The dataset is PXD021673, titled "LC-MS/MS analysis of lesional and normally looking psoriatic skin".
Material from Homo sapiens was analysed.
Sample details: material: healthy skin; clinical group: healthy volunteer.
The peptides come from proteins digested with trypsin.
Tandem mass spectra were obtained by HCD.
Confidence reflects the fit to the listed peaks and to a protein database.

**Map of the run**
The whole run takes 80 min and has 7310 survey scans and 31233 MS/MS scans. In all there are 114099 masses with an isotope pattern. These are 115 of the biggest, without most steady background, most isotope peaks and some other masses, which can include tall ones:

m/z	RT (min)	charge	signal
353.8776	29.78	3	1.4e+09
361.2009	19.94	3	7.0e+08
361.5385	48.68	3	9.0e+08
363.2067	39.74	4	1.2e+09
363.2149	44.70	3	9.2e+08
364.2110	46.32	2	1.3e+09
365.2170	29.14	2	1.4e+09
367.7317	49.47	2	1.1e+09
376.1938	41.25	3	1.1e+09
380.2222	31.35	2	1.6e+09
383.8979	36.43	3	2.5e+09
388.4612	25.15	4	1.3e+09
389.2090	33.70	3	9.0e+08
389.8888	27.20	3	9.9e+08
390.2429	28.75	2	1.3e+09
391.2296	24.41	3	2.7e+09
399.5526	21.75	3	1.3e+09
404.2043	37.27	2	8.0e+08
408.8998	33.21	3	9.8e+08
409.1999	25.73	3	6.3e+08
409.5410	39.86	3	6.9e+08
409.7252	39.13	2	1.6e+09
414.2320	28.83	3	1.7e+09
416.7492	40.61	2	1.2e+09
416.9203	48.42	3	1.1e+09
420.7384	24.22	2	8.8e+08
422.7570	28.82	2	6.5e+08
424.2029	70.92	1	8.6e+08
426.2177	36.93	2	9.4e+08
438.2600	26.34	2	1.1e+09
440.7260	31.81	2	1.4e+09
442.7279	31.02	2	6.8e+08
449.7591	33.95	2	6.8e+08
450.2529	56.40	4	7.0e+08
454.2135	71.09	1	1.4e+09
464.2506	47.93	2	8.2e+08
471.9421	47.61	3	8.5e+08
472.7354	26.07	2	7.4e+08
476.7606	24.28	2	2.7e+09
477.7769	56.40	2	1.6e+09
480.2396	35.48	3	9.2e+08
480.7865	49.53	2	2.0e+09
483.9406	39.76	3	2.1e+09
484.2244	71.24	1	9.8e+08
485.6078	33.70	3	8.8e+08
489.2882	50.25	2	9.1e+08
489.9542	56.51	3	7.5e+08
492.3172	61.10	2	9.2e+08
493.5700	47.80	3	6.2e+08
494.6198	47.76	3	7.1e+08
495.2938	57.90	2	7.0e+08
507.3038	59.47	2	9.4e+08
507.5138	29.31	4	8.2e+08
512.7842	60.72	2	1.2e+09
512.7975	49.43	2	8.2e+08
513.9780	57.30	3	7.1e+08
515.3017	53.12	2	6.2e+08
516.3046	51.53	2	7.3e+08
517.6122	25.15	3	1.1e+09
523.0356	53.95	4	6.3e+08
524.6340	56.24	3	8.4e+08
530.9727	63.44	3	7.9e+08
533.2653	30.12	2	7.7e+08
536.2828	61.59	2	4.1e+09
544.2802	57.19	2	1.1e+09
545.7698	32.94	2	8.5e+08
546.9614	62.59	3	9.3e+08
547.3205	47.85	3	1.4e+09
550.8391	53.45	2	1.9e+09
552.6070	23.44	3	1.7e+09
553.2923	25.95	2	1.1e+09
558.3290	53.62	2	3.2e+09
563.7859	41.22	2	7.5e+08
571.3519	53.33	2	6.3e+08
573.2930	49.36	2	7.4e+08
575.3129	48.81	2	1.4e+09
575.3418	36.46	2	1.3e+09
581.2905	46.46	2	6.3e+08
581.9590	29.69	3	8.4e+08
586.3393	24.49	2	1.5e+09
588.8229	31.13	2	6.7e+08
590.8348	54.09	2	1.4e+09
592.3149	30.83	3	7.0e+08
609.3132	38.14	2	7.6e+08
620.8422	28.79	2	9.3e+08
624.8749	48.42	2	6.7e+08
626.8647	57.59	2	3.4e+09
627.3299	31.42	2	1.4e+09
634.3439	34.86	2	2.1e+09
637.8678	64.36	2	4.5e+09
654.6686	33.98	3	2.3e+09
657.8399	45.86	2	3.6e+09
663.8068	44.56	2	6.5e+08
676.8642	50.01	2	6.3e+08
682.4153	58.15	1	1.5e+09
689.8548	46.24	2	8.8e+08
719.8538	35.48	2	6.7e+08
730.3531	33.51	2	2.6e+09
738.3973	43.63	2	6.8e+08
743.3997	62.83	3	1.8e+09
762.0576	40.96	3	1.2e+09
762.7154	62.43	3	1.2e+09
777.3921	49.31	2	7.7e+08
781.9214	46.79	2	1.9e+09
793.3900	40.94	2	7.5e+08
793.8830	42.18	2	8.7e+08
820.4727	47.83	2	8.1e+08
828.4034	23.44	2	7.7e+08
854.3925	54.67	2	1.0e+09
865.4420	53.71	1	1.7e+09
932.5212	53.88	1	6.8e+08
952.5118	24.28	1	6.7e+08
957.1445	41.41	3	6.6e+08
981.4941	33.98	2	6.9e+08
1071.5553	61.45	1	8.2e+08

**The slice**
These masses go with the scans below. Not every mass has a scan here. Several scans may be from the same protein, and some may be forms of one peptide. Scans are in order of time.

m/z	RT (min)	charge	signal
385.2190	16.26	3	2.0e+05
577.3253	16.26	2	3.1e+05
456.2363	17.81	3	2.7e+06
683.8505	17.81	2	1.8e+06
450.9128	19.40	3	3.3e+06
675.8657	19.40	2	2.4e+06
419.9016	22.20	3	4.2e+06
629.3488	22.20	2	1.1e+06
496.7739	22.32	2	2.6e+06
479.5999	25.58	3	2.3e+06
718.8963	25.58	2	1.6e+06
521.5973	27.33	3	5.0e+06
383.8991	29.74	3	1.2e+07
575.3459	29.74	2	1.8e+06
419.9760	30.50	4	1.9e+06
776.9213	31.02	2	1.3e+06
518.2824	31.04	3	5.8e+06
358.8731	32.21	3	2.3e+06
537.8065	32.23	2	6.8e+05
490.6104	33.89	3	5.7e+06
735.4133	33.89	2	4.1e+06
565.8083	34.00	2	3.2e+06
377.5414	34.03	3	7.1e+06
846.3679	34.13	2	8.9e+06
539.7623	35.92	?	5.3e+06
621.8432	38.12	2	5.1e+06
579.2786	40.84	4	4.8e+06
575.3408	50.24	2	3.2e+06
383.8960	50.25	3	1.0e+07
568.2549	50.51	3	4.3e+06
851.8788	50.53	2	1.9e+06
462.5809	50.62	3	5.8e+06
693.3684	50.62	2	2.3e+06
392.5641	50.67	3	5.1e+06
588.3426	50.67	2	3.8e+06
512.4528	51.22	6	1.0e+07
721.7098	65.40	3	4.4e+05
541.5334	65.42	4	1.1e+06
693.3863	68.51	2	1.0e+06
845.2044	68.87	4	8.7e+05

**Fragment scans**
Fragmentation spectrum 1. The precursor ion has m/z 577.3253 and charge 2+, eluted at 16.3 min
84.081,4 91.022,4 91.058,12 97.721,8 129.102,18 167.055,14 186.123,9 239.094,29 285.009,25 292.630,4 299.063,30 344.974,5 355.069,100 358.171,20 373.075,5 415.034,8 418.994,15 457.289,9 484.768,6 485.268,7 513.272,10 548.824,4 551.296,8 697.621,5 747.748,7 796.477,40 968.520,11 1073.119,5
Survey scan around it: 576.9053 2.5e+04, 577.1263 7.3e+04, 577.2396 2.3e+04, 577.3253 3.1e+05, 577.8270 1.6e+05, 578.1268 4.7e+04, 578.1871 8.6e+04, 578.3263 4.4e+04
Rank 1: GKGDPNKPRGK (0.85)
Protein: High mobility group protein B2 (HMGB2, P26583)
Fragment ions: immonium K-NH3 = 84.081; y1-H2O = 129.102; b2 = 186.123; b4 = 358.171; y4 = 457.289; y9++ = 484.768; y9++ 13C = 485.268; y10++ = 548.824; y7 = 796.477; y9 = 968.520

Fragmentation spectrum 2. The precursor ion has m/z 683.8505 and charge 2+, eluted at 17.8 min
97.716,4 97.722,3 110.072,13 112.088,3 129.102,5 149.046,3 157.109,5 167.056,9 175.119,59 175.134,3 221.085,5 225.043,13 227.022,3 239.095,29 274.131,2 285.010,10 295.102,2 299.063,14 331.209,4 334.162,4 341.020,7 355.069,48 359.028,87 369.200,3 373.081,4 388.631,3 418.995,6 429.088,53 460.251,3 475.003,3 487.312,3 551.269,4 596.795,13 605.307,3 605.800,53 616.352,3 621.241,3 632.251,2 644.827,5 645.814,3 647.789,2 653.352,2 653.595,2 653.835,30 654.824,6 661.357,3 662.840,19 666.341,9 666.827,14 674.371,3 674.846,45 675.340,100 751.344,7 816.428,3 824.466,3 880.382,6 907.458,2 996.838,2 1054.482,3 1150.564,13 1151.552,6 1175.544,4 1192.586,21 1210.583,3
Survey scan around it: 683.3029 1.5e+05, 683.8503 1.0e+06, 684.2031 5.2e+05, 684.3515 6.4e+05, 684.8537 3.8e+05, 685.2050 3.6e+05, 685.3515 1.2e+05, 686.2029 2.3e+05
Rank 1: RQHEAEEGVRR (0.90)
Protein: Plectin (PLEC, Q15149)
Fragment ions: immonium H = 110.072; immonium R-NH3 = 112.088; y1-H2O = 157.109; y1 = 175.119; y4 = 487.312; b4 = 551.269; b10++ = 596.795; y10++ = 605.800; y5 = 616.352; parent-H2O++ = 674.846; parent-NH3++ = 675.340; b6 = 751.344; y7 = 816.428; b7 = 880.382; b10-NH3 = 1175.544; b10 = 1192.586; y10 = 1210.583

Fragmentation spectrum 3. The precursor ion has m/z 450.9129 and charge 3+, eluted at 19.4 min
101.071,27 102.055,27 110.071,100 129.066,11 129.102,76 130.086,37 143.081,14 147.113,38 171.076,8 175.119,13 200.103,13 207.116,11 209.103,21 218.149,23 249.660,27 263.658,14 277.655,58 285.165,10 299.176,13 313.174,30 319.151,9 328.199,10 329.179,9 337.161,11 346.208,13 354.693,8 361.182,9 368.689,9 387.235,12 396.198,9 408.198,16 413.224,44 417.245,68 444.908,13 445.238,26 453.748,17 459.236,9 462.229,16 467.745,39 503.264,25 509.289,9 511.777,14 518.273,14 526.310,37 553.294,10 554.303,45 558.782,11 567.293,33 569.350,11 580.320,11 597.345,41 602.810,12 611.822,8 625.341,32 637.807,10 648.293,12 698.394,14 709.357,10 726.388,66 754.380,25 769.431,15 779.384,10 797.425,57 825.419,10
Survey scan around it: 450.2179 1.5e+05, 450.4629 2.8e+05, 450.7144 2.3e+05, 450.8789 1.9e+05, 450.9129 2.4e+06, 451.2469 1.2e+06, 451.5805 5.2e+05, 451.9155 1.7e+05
Rank 1: QRQLAEAHAQAK (0.98)
Protein: Plectin (PLEC, Q15149)
Fragment ions: a1 = 101.071; immonium E = 102.055; immonium H = 110.071; y1-H2O = 129.102; y1-NH3 = 130.086; y1 = 147.113; internal AQ = 200.103; b3++ = 207.116; internal AH = 209.103; y2 = 218.149; b4++ = 263.658; y5++ = 277.655; b2 = 285.165; b5++ = 299.176; y6++ = 313.174; y3-H2O = 328.199; y3-NH3 = 329.179; internal HAQ = 337.161; y3 = 346.208; b6-H2O++ = 354.693; y7-H2O++ = 368.689; b3-NH3 = 396.198; internal AHAQ = 408.198; b3 = 413.224; y4 = 417.245; parent-H2O+++ = 444.908; parent-NH3+++ = 445.238; b8-NH3++ = 459.236; b8++ = 467.745; b9++ = 503.264; b4 = 526.310; y5 = 554.303; b10-NH3++ = 558.782; b10++ = 567.293; a5 = 569.350; b5-NH3 = 580.320; b5 = 597.345; b11++ = 602.810; y6 = 625.341; a6 = 698.394; b6-NH3 = 709.357; b6 = 726.388; y7 = 754.380; a7 = 769.431; b7 = 797.425; y8 = 825.419

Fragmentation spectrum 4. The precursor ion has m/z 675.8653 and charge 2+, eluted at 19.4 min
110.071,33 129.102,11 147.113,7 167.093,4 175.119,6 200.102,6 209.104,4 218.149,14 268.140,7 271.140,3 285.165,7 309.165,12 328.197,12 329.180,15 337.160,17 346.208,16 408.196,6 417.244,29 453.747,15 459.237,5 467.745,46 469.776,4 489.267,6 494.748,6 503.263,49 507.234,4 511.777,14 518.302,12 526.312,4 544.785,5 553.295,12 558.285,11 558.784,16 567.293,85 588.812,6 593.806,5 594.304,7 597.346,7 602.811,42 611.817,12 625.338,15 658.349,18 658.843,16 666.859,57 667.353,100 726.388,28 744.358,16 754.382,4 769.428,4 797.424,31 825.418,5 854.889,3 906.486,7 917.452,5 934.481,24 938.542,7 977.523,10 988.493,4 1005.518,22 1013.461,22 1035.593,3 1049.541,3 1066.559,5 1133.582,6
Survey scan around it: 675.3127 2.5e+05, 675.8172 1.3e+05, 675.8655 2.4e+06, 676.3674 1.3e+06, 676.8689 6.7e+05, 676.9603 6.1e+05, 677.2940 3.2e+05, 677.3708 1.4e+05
The same neutral mass as scan 3, at another charge and at about the same time. Recurring here: scan 3's b11++, y1, y2, y3, y4, y6, y7 and y8.
Rank 1: QRQLAEAHAQAK (0.99)
Protein: Plectin (PLEC, Q15149)
Fragment ions: immonium H = 110.071; y1-H2O = 129.102; y1 = 147.113; internal AQ = 200.102; internal AH = 209.104; y2 = 218.149; b2-NH3 = 268.140; internal AQA = 271.140; b2 = 285.165; y3-H2O = 328.197; y3-NH3 = 329.180; internal HAQ = 337.160; y3 = 346.208; internal AHAQ = 408.196; y4 = 417.244; b8++ = 467.745; b9-NH3++ = 494.748; b9++ = 503.263; b4 = 526.312; b10-H2O++ = 558.285; b10-NH3++ = 558.784; b10++ = 567.293; b11-H2O++ = 593.806; b11-H2O++ 13C = 594.304; b5 = 597.346; b11++ = 602.811; y6 = 625.338; parent-H2O++ = 666.859; parent-NH3++ = 667.353; b6 = 726.388; y7 = 754.382; a7 = 769.428; b7 = 797.424; y8 = 825.418; a8 = 906.486; b8-NH3 = 917.452; b8 = 934.481; a9 = 977.523; b9-NH3 = 988.493; b9 = 1005.518; y10-NH3 = 1049.541; y10 = 1066.559; b10 = 1133.582

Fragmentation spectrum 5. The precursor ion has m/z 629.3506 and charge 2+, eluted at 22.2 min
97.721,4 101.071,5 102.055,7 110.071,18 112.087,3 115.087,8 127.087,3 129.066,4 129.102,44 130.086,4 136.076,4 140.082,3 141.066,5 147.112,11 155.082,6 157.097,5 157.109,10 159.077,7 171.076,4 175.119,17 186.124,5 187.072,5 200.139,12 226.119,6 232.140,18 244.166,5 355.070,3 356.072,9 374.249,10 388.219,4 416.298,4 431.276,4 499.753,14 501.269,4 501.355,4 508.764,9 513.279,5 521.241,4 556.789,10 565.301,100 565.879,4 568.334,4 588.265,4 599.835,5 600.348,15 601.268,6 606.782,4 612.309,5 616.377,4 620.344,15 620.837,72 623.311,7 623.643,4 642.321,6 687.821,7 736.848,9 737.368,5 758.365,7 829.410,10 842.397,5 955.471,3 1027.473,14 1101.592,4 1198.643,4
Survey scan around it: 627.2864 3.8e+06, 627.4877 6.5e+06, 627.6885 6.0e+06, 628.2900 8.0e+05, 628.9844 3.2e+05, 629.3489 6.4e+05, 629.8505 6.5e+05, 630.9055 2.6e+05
Rank 1: RQVEEAERLK (0.99)
Protein: Plectin (PLEC, Q15149)
Fragment ions: immonium Q = 101.071; immonium E = 102.055; immonium R-NH3 = 112.087; y1-H2O = 129.102; y1-NH3 = 130.086; y1 = 147.112; y3 = 416.298; b8++ = 499.753; b4 = 513.279; y5 = 616.377; parent-H2O++ = 620.344; parent-NH3++ = 620.837; b5 = 642.321; b7 = 842.397; y9 = 1101.592

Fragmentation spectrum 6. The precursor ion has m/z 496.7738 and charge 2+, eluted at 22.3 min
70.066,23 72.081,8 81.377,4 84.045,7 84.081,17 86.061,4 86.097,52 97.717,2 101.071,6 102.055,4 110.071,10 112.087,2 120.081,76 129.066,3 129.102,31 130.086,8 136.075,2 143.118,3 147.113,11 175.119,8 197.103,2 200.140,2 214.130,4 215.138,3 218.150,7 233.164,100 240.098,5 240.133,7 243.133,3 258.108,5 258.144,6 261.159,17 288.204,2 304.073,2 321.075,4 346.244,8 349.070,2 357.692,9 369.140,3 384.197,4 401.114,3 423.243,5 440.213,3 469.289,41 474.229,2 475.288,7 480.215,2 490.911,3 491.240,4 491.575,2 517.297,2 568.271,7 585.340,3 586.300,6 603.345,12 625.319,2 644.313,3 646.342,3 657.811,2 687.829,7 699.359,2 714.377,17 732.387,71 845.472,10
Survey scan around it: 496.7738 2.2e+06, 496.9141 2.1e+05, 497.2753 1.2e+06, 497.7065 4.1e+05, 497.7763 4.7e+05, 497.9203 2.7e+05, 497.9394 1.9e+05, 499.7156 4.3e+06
Rank 1: FIEQEKAK (0.99)
Protein: Plectin (PLEC, Q15149)
Fragment ions: immonium E-H2O = 84.045; immonium K-NH3 = 84.081; immonium L/I = 86.097; immonium Q = 101.071; immonium E = 102.055; immonium F = 120.081; y1-H2O = 129.102; y1-NH3 = 130.086; y1 = 147.113; y2-H2O = 200.140; internal IE-CO = 215.138; y2 = 218.150; a2 = 233.164; internal EQ-H2O = 240.098; internal EK-H2O = 240.133; internal IE = 243.133; internal EQ = 258.108; internal EK = 258.144; b2 = 261.159; y3 = 346.244; y6-H2O++ = 357.692; y7++ = 423.243; y4 = 475.288; y5-H2O = 585.340; y5 = 603.345; y6-H2O = 714.377; y6 = 732.387; y7 = 845.472

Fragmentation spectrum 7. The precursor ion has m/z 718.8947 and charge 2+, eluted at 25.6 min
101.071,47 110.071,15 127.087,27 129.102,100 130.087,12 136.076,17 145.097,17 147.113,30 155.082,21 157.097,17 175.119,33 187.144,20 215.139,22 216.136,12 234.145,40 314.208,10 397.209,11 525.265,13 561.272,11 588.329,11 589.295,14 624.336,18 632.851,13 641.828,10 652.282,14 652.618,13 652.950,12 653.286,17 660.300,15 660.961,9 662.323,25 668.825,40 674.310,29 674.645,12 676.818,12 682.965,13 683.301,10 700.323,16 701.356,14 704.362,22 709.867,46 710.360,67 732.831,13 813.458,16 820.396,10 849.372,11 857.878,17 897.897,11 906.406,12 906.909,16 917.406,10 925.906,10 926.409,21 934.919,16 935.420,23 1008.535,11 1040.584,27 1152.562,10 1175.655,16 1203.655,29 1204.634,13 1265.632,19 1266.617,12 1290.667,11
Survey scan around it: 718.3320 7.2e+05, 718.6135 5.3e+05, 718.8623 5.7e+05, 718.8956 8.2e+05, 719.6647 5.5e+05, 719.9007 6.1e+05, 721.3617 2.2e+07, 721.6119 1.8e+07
Rank 1: TAQKLRDVGAYSK (0.98)
Protein: Plectin (PLEC, Q15149)
Fragment ions: immonium Q = 101.071; y1-H2O = 129.102; y1-NH3 = 130.087; immonium Y = 136.076; a2 = 145.097; y1 = 147.113; b2-H2O = 155.082; y2-H2O = 216.136; y2 = 234.145; y3 = 397.209; y5 = 525.265; y6 = 624.336; y11++ = 632.851; b7 = 813.458; y9 = 1008.535; b10 = 1040.584; a11 = 1175.655; b11 = 1203.655; b12 = 1290.667

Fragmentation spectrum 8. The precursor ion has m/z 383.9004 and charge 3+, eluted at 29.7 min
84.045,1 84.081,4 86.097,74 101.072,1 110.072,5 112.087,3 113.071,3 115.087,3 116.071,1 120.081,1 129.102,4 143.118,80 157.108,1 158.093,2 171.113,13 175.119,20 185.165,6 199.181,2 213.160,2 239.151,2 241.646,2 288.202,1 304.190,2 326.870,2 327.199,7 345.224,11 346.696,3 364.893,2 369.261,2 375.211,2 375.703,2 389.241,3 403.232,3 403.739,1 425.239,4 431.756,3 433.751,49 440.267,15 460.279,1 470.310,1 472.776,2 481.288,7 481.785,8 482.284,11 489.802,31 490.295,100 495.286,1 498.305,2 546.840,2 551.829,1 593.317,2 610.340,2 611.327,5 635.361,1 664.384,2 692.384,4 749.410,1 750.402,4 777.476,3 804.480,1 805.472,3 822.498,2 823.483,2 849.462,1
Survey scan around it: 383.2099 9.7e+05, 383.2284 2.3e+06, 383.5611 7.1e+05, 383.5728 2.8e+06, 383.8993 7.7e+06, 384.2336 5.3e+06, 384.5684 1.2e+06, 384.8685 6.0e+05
Rank 1: GLIVREHGIR (0.99)
Protein: Plectin (PLEC, Q15149) (or a close relative)
Fragment ions: immonium E-H2O = 84.045; immonium L/I = 86.097; immonium H = 110.072; immonium R-NH3 = 112.087; a2 = 143.118; y1-H2O = 157.108; y1-NH3 = 158.093; b2 = 171.113; y1 = 175.119; internal IV-CO = 185.165; internal IV = 213.160; y4++ = 241.646; y2 = 288.202; y8+++ = 327.199; y3 = 345.224; y9+++ = 364.893; internal IVR = 369.261; y6-H2O++ = 375.211; y6-NH3++ = 375.703; y7-NH3++ = 425.239; y7++ = 433.751; y8-H2O++ = 481.288; y8-NH3++ = 481.785; y4 = 482.284; y8++ = 490.295; internal IVRE = 498.305; y9++ = 546.840; y5-H2O = 593.317; y5 = 611.327; y6-H2O = 749.410; y6-NH3 = 750.402; a7 = 777.476; b7 = 805.472; y7-NH3 = 849.462

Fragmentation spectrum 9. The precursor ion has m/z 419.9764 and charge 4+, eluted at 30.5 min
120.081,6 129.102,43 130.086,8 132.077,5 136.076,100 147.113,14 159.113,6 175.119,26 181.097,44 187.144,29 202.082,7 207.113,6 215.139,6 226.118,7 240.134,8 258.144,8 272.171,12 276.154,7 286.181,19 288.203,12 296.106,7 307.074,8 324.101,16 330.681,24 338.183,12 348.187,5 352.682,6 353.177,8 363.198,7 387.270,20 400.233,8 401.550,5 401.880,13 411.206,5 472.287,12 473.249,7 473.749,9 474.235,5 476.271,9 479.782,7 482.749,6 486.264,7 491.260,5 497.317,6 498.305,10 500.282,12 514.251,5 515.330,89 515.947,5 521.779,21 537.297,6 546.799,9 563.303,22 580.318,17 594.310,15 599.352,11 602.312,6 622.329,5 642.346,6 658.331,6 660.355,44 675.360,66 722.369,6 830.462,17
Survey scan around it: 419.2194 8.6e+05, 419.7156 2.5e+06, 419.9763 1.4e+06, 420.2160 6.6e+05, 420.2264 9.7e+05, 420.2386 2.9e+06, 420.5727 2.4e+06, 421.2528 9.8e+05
Rank 1: NQTLQKEIQGHQPR (0.90)
Protein: Spectrin beta chain, non-erythrocytic 1 (SPTBN1, Q01082)
Fragment ions: y1 = 175.119; y2 = 272.171; y6-NH3++ = 353.177; y3 = 400.233; y8-H2O++ = 473.749; y8-NH3++ = 474.235; y8++ = 482.749; y9++ = 546.799; y5 = 594.310; y10-NH3++ = 602.312; y6 = 722.369
Probable co-eluting peptide: VSNKGLPSSIEK, charge 3, m/z 420.24; its peaks: y1 = 147.113; y2 = 276.154; y4 = 476.271; b5 = 486.264; y5 = 563.303; b6 = 599.352; y6 = 660.355; y8 = 830.462

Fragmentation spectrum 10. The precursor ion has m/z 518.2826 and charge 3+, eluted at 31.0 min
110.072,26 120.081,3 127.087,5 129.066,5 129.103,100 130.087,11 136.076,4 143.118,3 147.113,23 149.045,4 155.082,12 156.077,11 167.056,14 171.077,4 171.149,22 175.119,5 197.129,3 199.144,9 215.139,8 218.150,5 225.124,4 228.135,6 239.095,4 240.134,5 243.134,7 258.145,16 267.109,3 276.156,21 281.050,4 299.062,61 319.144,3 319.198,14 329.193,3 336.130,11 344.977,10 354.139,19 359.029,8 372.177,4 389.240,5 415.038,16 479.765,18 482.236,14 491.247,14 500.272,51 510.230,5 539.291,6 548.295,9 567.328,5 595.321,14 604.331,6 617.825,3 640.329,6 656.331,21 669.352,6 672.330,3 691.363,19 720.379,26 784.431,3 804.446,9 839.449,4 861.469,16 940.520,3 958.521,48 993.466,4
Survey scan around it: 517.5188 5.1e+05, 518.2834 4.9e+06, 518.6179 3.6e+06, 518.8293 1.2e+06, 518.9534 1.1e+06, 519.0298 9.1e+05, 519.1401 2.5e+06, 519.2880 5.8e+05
Rank 1: IKSEHPGLSIGDTAK (0.99)
Protein: High mobility group protein B2 (HMGB2, P26583)
Fragment ions: immonium H = 110.072; y1-H2O = 129.103; y1-NH3 = 130.087; y1 = 147.113; y2 = 218.150; internal GLS-H2O = 240.134; internal GLS = 258.145; y3 = 319.198; internal SEH-H2O = 336.130; internal SEH = 354.139; y10++ = 479.765; internal KSEH = 482.236; y5 = 491.247; y11-H2O++ = 539.291; y11++ = 548.295; a5 = 567.328; b5 = 595.321; y6 = 604.331; b12++ = 617.825; y13++ = 656.331; y7 = 691.363; y14++ = 720.379; y8 = 804.446; y9 = 861.469; y10-H2O = 940.520; y10 = 958.521

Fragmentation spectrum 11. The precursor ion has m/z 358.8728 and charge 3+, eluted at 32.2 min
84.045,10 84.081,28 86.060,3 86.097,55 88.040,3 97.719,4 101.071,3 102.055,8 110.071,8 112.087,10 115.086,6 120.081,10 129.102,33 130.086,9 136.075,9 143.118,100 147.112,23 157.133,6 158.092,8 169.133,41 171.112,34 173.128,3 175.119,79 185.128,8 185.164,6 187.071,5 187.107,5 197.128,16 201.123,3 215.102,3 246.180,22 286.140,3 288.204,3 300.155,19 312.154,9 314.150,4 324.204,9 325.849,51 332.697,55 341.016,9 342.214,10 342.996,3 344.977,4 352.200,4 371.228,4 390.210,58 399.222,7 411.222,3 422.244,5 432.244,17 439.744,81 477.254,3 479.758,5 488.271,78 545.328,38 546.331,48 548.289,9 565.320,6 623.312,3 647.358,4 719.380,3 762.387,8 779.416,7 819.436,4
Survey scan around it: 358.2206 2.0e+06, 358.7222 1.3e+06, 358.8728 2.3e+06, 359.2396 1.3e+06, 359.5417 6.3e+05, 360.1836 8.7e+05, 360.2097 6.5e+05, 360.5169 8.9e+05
Rank 1: VPVDVAYRR (0.99)
Protein: Plectin (PLEC, Q15149) (or a close relative)
Fragment ions: immonium D = 88.040; immonium R-NH3 = 112.087; immonium Y = 136.075; internal VA-CO = 143.118; y1-NH3 = 158.092; a2 = 169.133; internal VA = 171.112; y1 = 175.119; internal VD-CO = 187.107; b2 = 197.128; internal VD = 215.102; internal DVA = 286.140; internal PVD = 312.154; y8+++ = 325.849; y5++ = 332.697; y6++ = 390.210; b4 = 411.222; y7++ = 439.744; y3-NH3 = 477.254; y8-NH3++ = 479.758; y8++ = 488.271; y4-NH3 = 548.289; y4 = 565.320; y5-NH3 = 647.358; y6-NH3 = 762.387; y6 = 779.416

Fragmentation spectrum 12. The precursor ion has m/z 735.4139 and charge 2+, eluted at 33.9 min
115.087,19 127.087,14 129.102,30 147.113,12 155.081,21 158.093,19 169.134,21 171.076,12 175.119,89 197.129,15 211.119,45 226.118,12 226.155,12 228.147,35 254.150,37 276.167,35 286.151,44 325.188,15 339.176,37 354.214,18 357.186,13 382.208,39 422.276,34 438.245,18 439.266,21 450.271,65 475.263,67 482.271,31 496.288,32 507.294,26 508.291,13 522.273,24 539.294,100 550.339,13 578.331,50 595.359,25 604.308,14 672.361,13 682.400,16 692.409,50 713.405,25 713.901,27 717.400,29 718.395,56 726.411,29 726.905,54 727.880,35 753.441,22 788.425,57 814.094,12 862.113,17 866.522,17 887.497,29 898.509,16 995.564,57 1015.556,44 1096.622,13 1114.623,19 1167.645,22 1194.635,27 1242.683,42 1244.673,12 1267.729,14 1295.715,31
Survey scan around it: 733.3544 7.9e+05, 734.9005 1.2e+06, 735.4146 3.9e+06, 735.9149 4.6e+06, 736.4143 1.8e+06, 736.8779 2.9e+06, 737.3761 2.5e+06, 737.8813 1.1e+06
Rank 1: ARQVQVALETAQR (0.99)
Protein: Plectin (PLEC, Q15149)
Fragment ions: y1-NH3 = 158.093; y1 = 175.119; b2-NH3 = 211.119; b2 = 228.147; y2-NH3 = 286.151; b3-NH3 = 339.176; y3-NH3 = 357.186; b4-NH3 = 438.245; y4 = 475.263; y5 = 604.308; b6 = 682.400; y6 = 717.400; parent-H2O++ = 726.411; parent-NH3++ = 726.905; b7 = 753.441; y7 = 788.425; b8 = 866.522; y8 = 887.497; b9 = 995.564; y9 = 1015.556; b10 = 1096.622; y10 = 1114.623; b11 = 1167.645; y11 = 1242.683; b12 = 1295.715

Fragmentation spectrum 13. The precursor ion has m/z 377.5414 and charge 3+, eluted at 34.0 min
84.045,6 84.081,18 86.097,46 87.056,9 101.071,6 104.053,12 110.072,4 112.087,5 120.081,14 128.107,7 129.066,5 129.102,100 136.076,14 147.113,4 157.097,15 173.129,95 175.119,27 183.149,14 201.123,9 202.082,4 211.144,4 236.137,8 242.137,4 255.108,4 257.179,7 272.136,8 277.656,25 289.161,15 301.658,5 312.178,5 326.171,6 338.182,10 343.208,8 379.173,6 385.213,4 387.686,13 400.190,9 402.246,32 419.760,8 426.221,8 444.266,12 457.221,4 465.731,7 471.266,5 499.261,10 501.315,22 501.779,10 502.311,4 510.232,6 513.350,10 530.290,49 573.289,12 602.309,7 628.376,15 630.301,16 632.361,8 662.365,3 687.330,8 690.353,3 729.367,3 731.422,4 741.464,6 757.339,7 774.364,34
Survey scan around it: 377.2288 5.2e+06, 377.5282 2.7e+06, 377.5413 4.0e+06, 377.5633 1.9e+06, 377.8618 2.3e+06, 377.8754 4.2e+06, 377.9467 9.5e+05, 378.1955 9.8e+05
Rank 1: AGDRVMVLNR (0.99)
Protein: Synaptic vesicle membrane protein VAT-1 homolog (VAT1, Q99536)
Fragment ions: immonium L/I = 86.097; immonium N = 87.056; a2 = 101.071; immonium M = 104.053; immonium R-NH3 = 112.087; b2 = 129.066; y1 = 175.119; y2-NH3 = 272.136; y2 = 289.161; b4 = 400.190; y3 = 402.246; y7++ = 444.266; a5 = 471.266; b5 = 499.261; y4 = 501.315; y8++ = 501.779; y9++ = 530.290; a6 = 602.309; b6 = 630.301; y5 = 632.361; b7 = 729.367; y6 = 731.422

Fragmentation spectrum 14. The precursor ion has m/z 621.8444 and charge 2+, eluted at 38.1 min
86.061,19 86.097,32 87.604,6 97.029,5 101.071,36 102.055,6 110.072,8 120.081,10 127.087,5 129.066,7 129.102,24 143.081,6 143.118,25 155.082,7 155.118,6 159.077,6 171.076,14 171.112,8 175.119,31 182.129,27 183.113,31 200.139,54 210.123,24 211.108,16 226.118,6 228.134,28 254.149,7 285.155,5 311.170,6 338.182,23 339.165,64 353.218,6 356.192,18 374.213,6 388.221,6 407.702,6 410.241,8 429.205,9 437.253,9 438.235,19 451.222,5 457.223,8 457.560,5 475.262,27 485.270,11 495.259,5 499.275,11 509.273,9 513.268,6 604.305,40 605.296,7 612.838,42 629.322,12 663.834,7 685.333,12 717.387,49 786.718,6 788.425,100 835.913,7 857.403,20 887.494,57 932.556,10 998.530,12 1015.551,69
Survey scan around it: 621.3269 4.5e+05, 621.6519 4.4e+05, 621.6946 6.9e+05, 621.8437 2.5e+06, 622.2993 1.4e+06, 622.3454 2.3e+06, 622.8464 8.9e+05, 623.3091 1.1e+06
Compared with scan 12, the neutral mass is about 227.14 Da lighter. Shared peaks include that scan's y1, y4, y5, y6, y7, y8 and y9.
Rank 1: QVQVALETAQR (0.99)
Protein: Plectin (PLEC, Q15149)
Fragment ions: immonium L/I = 86.097; a1 = 101.071; immonium E = 102.055; internal VA-CO = 143.118; internal VA = 171.112; y1 = 175.119; a2 = 200.139; b2-H2O = 210.123; b2-NH3 = 211.108; b2 = 228.134; b3-H2O = 338.182; b3-NH3 = 339.165; b3 = 356.192; y3 = 374.213; b4-H2O = 437.253; b4-NH3 = 438.235; y4 = 475.262; y9-H2O++ = 499.275; b5-NH3 = 509.273; y5 = 604.305; parent-H2O++ = 612.838; y6 = 717.387; y7 = 788.425; y8 = 887.494; y9-NH3 = 998.530; y9 = 1015.551

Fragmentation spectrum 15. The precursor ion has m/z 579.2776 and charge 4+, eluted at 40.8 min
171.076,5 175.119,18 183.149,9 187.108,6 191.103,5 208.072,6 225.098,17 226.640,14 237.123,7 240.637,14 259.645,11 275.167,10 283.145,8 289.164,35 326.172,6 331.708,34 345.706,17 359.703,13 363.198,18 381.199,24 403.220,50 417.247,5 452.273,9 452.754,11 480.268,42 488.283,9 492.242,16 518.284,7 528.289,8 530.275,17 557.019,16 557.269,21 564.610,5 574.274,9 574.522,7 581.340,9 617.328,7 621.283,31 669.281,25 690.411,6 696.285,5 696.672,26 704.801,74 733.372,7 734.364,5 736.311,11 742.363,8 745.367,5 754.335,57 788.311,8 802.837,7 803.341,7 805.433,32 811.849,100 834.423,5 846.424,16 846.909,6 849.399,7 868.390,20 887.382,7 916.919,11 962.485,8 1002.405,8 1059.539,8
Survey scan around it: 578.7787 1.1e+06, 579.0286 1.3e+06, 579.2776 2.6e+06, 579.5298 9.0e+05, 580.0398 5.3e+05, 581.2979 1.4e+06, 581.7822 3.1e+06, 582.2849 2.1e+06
Rank 1: SHRVPLDVACARGCLDEETSR (0.90)
Protein: Plectin (PLEC, Q15149)
Fragment ions: y1 = 175.119; b3++ = 191.103; b2 = 225.098; b4++ = 240.637; b5++ = 289.164; internal PLD = 326.172; b6++ = 345.706; y3 = 363.198; b3 = 381.199; b7++ = 403.220; a4 = 452.273; b8++ = 452.754; b4 = 480.268; y4 = 492.242; y5 = 621.283; b6 = 690.411; y6 = 736.311; b7 = 805.433; y7 = 849.399

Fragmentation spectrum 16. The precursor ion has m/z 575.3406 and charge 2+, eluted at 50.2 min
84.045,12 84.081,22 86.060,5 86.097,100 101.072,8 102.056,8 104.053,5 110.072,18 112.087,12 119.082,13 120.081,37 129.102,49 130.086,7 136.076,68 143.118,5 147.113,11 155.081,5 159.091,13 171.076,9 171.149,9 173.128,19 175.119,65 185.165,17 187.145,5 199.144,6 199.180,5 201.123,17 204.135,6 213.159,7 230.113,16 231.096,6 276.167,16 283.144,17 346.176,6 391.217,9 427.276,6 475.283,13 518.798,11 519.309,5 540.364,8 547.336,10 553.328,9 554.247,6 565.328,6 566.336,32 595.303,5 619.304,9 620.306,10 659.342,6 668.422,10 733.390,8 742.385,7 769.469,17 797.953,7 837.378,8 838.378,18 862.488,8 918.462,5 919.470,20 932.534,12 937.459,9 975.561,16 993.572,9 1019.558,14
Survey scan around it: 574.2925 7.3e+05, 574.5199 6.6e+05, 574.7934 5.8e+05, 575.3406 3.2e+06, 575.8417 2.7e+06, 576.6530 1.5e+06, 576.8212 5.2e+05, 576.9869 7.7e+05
Rank 1: LSYTQLLRR (0.90)
Protein: Plectin (PLEC, Q15149)
Fragment ions: immonium Q-NH3 = 84.045; immonium L/I = 86.097; immonium Q = 101.072; immonium R-NH3 = 112.087; immonium Y = 136.076; a2 = 173.128; y1 = 175.119; b2 = 201.123; internal TQ = 230.113; b3-H2O = 346.176; y3-NH3 = 427.276; y7++ = 475.283; y8++ = 518.798; y4-NH3 = 540.364; parent-H2O++ = 566.336; y5-NH3 = 668.422; y6-NH3 = 769.469; y7-NH3 = 932.534; b8 = 975.561; y8-NH3 = 1019.558

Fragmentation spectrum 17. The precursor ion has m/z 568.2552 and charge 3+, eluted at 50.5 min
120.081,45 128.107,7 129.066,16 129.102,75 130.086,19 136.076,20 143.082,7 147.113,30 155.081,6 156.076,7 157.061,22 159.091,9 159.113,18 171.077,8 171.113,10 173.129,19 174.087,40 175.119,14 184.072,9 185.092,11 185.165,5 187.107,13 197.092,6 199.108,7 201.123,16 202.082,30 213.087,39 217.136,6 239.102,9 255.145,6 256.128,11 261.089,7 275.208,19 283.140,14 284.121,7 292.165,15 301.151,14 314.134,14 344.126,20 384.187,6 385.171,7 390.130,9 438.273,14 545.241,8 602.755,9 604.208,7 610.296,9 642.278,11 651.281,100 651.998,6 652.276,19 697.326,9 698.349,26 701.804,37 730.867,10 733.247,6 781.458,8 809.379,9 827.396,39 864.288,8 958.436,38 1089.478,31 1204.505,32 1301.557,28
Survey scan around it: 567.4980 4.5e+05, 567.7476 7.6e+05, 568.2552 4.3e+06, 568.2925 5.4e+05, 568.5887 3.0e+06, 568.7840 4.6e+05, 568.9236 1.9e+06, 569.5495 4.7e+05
Rank 1: NSVTPDMMEEMYKK (0.99)
Protein: Large ribosomal subunit protein uL18 (RPL5, P46777)
Fragment ions: y1-H2O = 129.102; y1-NH3 = 130.086; immonium Y = 136.076; y1 = 147.113; internal SV-CO = 159.113; internal TP-CO = 171.113; internal VT-CO = 173.129; a2 = 174.087; b2-H2O = 184.072; internal PD-CO = 185.092; internal SV = 187.107; internal TP = 199.108; internal VT = 201.123; b2 = 202.082; internal PD = 213.087; internal ME = 261.089; y2 = 275.208; b3-H2O = 283.140; b3-NH3 = 284.121; internal YK = 292.165; b3 = 301.151; internal TPD = 314.134; internal PDM = 344.126; b4-H2O = 384.187; b4-NH3 = 385.171; internal MEE = 390.130; y3 = 438.273; y8++ = 545.241; y9++ = 602.755; internal PDMME = 604.208; y10-H2O++ = 642.278; y10++ = 651.281; y5 = 698.349; y11++ = 701.804; y6-H2O = 809.379; y6 = 827.396; y7 = 958.436; y8 = 1089.478; y9 = 1204.505; y10 = 1301.557

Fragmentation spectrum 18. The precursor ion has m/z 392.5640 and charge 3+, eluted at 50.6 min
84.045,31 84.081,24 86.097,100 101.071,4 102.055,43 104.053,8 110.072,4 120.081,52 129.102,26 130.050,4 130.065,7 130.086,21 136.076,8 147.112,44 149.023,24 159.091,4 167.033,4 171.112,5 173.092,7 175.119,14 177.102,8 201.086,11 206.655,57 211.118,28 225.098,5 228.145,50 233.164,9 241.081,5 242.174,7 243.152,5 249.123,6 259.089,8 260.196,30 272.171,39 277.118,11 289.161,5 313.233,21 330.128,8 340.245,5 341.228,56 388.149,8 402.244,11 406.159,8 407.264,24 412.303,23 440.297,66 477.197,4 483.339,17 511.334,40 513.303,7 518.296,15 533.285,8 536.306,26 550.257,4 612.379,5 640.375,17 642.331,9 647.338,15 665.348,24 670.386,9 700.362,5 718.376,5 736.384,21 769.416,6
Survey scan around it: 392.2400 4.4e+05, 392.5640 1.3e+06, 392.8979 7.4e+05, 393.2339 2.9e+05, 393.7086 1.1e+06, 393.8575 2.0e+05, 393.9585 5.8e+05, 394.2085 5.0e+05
Rank 1: ARIVAEEFLK (0.99)
Protein: Actin-related protein 2/3 complex subunit 4 (ARPC4, P59998)
Fragment ions: immonium E-H2O = 84.045; immonium K-NH3 = 84.081; immonium L/I = 86.097; immonium E = 102.055; immonium F = 120.081; y1-H2O = 129.102; y1-NH3 = 130.086; y1 = 147.112; internal VA = 171.112; internal AE-CO = 173.092; internal AE = 201.086; b2-NH3 = 211.118; b2 = 228.145; internal EF-CO = 249.123; y2 = 260.196; internal EF = 277.118; a3 = 313.233; internal AEE = 330.128; b3 = 341.228; internal EEF-H2O = 388.149; internal EEF = 406.159; y3 = 407.264; a4 = 412.303; b4 = 440.297; internal AEEF = 477.197; a5 = 483.339; b5 = 511.334; y4-H2O = 518.296; y4 = 536.306; a6 = 612.379; b6 = 640.375; y5-H2O = 647.338; y5 = 665.348; y6-H2O = 718.376; y6 = 736.384; b7 = 769.416

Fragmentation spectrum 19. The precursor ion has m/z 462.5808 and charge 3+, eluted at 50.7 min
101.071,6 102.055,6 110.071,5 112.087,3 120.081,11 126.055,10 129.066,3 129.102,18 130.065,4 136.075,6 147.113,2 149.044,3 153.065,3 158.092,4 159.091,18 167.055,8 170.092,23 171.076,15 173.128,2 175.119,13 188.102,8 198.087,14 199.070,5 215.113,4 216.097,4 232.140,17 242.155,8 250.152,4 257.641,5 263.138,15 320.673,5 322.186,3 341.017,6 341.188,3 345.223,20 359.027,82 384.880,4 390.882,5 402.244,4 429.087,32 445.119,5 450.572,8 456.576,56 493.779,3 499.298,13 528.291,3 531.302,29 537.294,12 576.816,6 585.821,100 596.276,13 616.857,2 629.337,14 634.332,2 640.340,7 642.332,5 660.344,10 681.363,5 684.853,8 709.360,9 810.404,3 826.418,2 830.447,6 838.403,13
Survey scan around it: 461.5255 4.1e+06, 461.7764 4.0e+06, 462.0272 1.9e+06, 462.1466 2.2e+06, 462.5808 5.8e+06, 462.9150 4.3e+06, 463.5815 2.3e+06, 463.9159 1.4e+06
Rank 1: QSPSRGLEWLGR (0.99)
Protein: Immunoglobulin heavy variable 6-1 (IGHV6-1, A0A0B4J1U7)
Fragment ions: a1 = 101.071; immonium E = 102.055; immonium R-NH3 = 112.087; y1-NH3 = 158.092; immonium W = 159.091; y1 = 175.119; a2 = 188.102; b2-H2O = 198.087; b2-NH3 = 199.070; y2-NH3 = 215.113; b2 = 216.097; y2 = 232.140; y4-NH3++ = 257.641; y3 = 345.223; y10+++ = 390.882; parent-H2O+++ = 456.576; y8++ = 493.779; y9-H2O++ = 528.291; y4 = 531.302; y9++ = 537.294; y10-H2O++ = 576.816; y10++ = 585.821; b6-NH3 = 596.276; y11++ = 629.337; internal PSRGLE = 640.340; y5-H2O = 642.332; y5 = 660.344; b7-NH3 = 709.360; y7 = 830.447; b8-NH3 = 838.403

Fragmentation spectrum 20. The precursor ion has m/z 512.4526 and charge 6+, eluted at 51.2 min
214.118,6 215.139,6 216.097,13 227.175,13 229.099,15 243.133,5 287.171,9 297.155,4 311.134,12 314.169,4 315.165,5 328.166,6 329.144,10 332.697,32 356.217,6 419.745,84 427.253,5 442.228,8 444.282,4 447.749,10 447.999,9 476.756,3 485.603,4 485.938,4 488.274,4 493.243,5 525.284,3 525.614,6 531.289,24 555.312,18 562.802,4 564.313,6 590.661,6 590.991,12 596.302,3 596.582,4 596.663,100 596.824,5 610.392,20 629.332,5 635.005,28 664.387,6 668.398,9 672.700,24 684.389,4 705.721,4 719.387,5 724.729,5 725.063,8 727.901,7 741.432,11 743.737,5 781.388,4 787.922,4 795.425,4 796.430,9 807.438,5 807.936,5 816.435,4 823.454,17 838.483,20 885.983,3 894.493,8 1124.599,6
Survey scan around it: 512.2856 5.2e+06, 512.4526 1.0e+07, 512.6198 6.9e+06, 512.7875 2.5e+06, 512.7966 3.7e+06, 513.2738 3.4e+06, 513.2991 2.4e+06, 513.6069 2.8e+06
Rank 1: LLEAQIATGGVIDPVHSHRVPVDVAYRR at M+1 (0.99)
Protein: Plectin (PLEC, Q15149) (or a close relative)
Fragment ions: internal GGV = 214.118; internal LE-CO = 215.139; internal TGG = 216.097; b2 = 227.175; internal LE = 243.133; internal EAQ-H2O = 311.134; internal LEA = 314.169; internal TGGV = 315.165; internal EAQ = 329.144; y5++ = 332.697; b3 = 356.217; b4 = 427.253; internal LEAQ = 442.228; y12+++ = 485.603; y12+++ 13C = 485.938; y8++ = 488.274; y13+++ = 531.289; b5 = 555.312; y14+++ = 564.313; y15+++ = 596.663; y16+++ = 635.005; y5 = 664.387; b6 = 668.398; y17+++ = 672.700; y11++ = 684.389; y18+++ = 705.721; y12-NH3++ = 719.387; y19+++ = 724.729; y19+++ 13C = 725.063; y12++ = 727.901; y20+++ = 743.737; y13-NH3++ = 787.922; y13++ = 796.430; b8-NH3 = 823.454; y15-NH3++ = 885.983; y15++ = 894.493

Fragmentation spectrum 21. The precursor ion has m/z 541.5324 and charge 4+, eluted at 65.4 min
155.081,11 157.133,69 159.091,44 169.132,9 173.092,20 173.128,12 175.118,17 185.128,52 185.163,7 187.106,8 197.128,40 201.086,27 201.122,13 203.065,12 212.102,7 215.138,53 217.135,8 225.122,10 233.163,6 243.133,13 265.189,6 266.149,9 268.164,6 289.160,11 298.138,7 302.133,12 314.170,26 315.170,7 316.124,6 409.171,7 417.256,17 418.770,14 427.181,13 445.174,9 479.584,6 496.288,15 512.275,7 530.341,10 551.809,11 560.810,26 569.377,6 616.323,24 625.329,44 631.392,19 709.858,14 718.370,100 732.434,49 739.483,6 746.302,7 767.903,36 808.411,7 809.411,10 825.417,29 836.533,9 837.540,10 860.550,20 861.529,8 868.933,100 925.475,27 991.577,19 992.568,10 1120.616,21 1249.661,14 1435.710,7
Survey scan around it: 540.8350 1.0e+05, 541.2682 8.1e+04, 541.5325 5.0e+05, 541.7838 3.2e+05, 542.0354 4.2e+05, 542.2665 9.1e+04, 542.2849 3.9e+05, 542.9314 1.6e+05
Rank 1: LAEISDVWEEMKTTLKNR (0.99)
Protein: Spectrin beta chain, non-erythrocytic 1 (SPTBN1, Q01082)
Fragment ions: a2 = 157.133; immonium W = 159.091; internal AE-CO = 173.092; internal IS-CO = 173.128; y1 = 175.118; b2 = 185.128; internal TL-H2O = 197.128; internal AE = 201.086; internal IS = 201.122; internal SD = 203.065; internal TL = 215.138; internal EI-H2O = 225.122; internal EI = 243.133; y2 = 289.160; internal SDV = 302.133; b3 = 314.170; y3 = 417.256; internal WEE = 445.174; y8++ = 496.288; y12+++ = 512.275; y4 = 530.341; y9-H2O++ = 551.809; y9++ = 560.810; y10-H2O++ = 616.323; y10++ = 625.329; y5 = 631.392; y11-NH3++ = 709.858; y11++ = 718.370; y6 = 732.434; y12++ = 767.903; y13++ = 825.417; y14++ = 868.933; y15++ = 925.475; y8 = 991.577; y9 = 1120.616; y10 = 1249.661

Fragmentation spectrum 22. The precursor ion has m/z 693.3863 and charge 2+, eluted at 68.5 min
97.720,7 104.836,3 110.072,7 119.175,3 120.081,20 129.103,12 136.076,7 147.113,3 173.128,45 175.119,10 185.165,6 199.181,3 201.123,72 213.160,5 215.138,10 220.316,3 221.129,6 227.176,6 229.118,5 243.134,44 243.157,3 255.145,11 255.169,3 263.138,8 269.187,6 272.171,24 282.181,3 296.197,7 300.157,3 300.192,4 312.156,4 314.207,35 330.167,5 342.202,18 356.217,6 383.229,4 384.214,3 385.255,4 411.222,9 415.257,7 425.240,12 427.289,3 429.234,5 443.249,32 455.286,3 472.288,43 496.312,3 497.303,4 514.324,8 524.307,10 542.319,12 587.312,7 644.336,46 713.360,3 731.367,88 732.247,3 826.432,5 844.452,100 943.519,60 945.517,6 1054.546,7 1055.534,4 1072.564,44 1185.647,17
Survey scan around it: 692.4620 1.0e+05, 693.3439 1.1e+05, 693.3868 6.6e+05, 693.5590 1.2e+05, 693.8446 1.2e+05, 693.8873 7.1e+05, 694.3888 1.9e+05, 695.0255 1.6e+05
Rank 1: SLLEVLSGDSLPR (0.99)
Protein: Plectin (PLEC, Q15149)
Fragment ions: a2 = 173.128; y1 = 175.119; internal VL-CO = 185.165; internal LL-CO = 199.181; b2 = 201.123; internal VL = 213.160; internal LE-CO = 215.138; internal LL = 227.176; internal EV = 229.118; internal LE = 243.134; y2-NH3 = 255.145; y2 = 272.171; internal VLS-H2O = 282.181; b3-H2O = 296.197; internal VLS = 300.192; b3 = 314.207; internal LEV = 342.202; internal LLE = 356.217; y3 = 385.255; a4 = 415.257; b4-H2O = 425.240; internal EVLS = 429.234; b4 = 443.249; internal LLEV = 455.286; y4 = 472.288; a5 = 514.324; b5-H2O = 524.307; b5 = 542.319; y5 = 587.312; y6 = 644.336; y7-H2O = 713.360; y7 = 731.367; y8 = 844.452; y9 = 943.519; y10-H2O = 1054.546; y10-NH3 = 1055.534; y10 = 1072.564; y11 = 1185.647

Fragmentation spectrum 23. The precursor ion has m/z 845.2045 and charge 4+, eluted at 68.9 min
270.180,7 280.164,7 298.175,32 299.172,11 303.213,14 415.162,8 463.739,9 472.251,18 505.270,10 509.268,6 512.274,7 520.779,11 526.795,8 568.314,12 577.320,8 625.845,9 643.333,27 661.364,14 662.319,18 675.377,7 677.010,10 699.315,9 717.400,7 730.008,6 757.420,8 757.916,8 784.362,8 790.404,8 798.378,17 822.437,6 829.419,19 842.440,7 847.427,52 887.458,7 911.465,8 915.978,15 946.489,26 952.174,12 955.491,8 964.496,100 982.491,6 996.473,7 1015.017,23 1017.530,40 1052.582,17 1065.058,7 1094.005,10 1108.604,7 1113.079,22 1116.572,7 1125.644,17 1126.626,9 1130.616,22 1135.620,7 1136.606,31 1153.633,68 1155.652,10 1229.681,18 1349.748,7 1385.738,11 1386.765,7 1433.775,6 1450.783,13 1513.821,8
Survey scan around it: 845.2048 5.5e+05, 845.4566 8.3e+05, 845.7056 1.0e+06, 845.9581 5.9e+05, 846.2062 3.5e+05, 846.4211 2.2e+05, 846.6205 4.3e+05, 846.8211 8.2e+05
Rank 1: QGLYDRLPPLPVTPGMEGAGVVIAVGEGVSDRK (0.99)
Protein: Synaptic vesicle membrane protein VAT-1 homolog (VAT1, Q99536)
Fragment ions: internal PVT-H2O = 280.164; internal PVT = 298.175; b3 = 299.172; y2 = 303.213; internal PGME = 415.162; b8-NH3++ = 463.739; b8++ = 472.251; y4 = 505.270; y10++ = 509.268; b9++ = 520.779; b10-H2O++ = 568.314; b10++ = 577.320; b11++ = 625.845; y20+++ = 643.333; y6 = 661.364; b12++ = 675.377; y21+++ = 677.010; b13-NH3++ = 717.400; y16++ = 757.420; y16++ 13C = 757.916; y7 = 790.404; b7-NH3 = 829.419; y8 = 847.427; y18++ = 887.458; y19++ = 915.978; y9 = 946.489; y20-H2O++ = 955.491; y20++ = 964.496; y21++ = 1015.017; y10 = 1017.530; y23++ = 1113.079; a10 = 1125.644; y11 = 1130.616; b10-H2O = 1135.620; b10-NH3 = 1136.606; b10 = 1153.633; y12 = 1229.681; b12 = 1349.748; b13-NH3 = 1433.775; b13 = 1450.783; y16 = 1513.821

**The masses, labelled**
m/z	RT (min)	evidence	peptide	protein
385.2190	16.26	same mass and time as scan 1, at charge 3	GKGDPNKPRGK	HMGB2
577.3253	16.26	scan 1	GKGDPNKPRGK	HMGB2
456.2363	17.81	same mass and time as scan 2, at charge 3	RQHEAEEGVRR	PLEC
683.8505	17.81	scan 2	RQHEAEEGVRR	PLEC
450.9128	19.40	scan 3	QRQLAEAHAQAK	PLEC
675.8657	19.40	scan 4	QRQLAEAHAQAK	PLEC
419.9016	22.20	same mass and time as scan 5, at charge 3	RQVEEAERLK	PLEC
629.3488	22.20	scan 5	RQVEEAERLK	PLEC
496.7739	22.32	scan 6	FIEQEKAK	PLEC
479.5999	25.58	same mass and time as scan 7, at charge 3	TAQKLRDVGAYSK	PLEC
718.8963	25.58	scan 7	TAQKLRDVGAYSK	PLEC
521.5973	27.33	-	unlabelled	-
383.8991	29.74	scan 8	GLIVREHGIR	PLEC (or a close relative)
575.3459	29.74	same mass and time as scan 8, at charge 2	GLIVREHGIR	PLEC (or a close relative)
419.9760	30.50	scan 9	NQTLQKEIQGHQPR	SPTBN1
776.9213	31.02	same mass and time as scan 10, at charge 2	IKSEHPGLSIGDTAK	HMGB2
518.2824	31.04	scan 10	IKSEHPGLSIGDTAK	HMGB2
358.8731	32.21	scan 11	VPVDVAYRR	PLEC (or a close relative)
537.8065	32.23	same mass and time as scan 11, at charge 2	VPVDVAYRR	PLEC (or a close relative)
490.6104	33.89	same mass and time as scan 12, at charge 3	ARQVQVALETAQR	PLEC
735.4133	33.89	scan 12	ARQVQVALETAQR	PLEC
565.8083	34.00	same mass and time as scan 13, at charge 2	AGDRVMVLNR	VAT1
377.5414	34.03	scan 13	AGDRVMVLNR	VAT1
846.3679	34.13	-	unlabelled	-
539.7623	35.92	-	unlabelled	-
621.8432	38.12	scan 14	QVQVALETAQR	PLEC
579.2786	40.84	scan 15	SHRVPLDVACARGCLDEETSR	PLEC
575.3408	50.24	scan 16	LSYTQLLRR	PLEC
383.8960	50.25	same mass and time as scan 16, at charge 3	LSYTQLLRR	PLEC
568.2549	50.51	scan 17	NSVTPDMMEEMYKK	RPL5
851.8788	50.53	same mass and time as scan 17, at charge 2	NSVTPDMMEEMYKK	RPL5
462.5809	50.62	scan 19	QSPSRGLEWLGR	IGHV6-1
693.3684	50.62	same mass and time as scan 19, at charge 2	QSPSRGLEWLGR	IGHV6-1
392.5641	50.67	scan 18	ARIVAEEFLK	ARPC4
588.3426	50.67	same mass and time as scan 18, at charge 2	ARIVAEEFLK	ARPC4
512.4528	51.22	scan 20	LLEAQIATGGVIDPVHSHRVPVDVAYRR at M+1	PLEC (or a close relative)
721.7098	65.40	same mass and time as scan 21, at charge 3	LAEISDVWEEMKTTLKNR	SPTBN1
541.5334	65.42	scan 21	LAEISDVWEEMKTTLKNR	SPTBN1
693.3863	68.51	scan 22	SLLEVLSGDSLPR	PLEC
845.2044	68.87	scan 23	QGLYDRLPPLPVTPGMEGAGVVIAVGEGVSDRK	VAT1

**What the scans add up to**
- Scans 1 and 10: 2 peptides of High mobility group protein B2 (HMGB2, P26583). These scans cover residues 2-12 and 113-127 of its 209 residues.
- Scans 2, 3, 4, 5, 6, 7, 8, 11, 12, 14, 15, 16, 20 and 22: 13 peptides of Plectin (PLEC, Q15149). These scans cover residues 215-227, 1509-1520, 1697-1709, 2246-2255, 2645-2652, 2695-2705, 2932-2969, 3286-3306, 3992-4000 and 4558-4570 of its 4684 residues. 3 of the peptides could also come from a close relative.
- Scans 9 and 21: 2 peptides of Spectrin beta chain, non-erythrocytic 1 (SPTBN1, Q01082). These scans cover residues 1037-1054 and 1527-1540 of its 2364 residues.
- Scans 13 and 23: 2 peptides of Synaptic vesicle membrane protein VAT-1 homolog (VAT1, Q99536). These scans cover residues 97-139 of its 393 residues.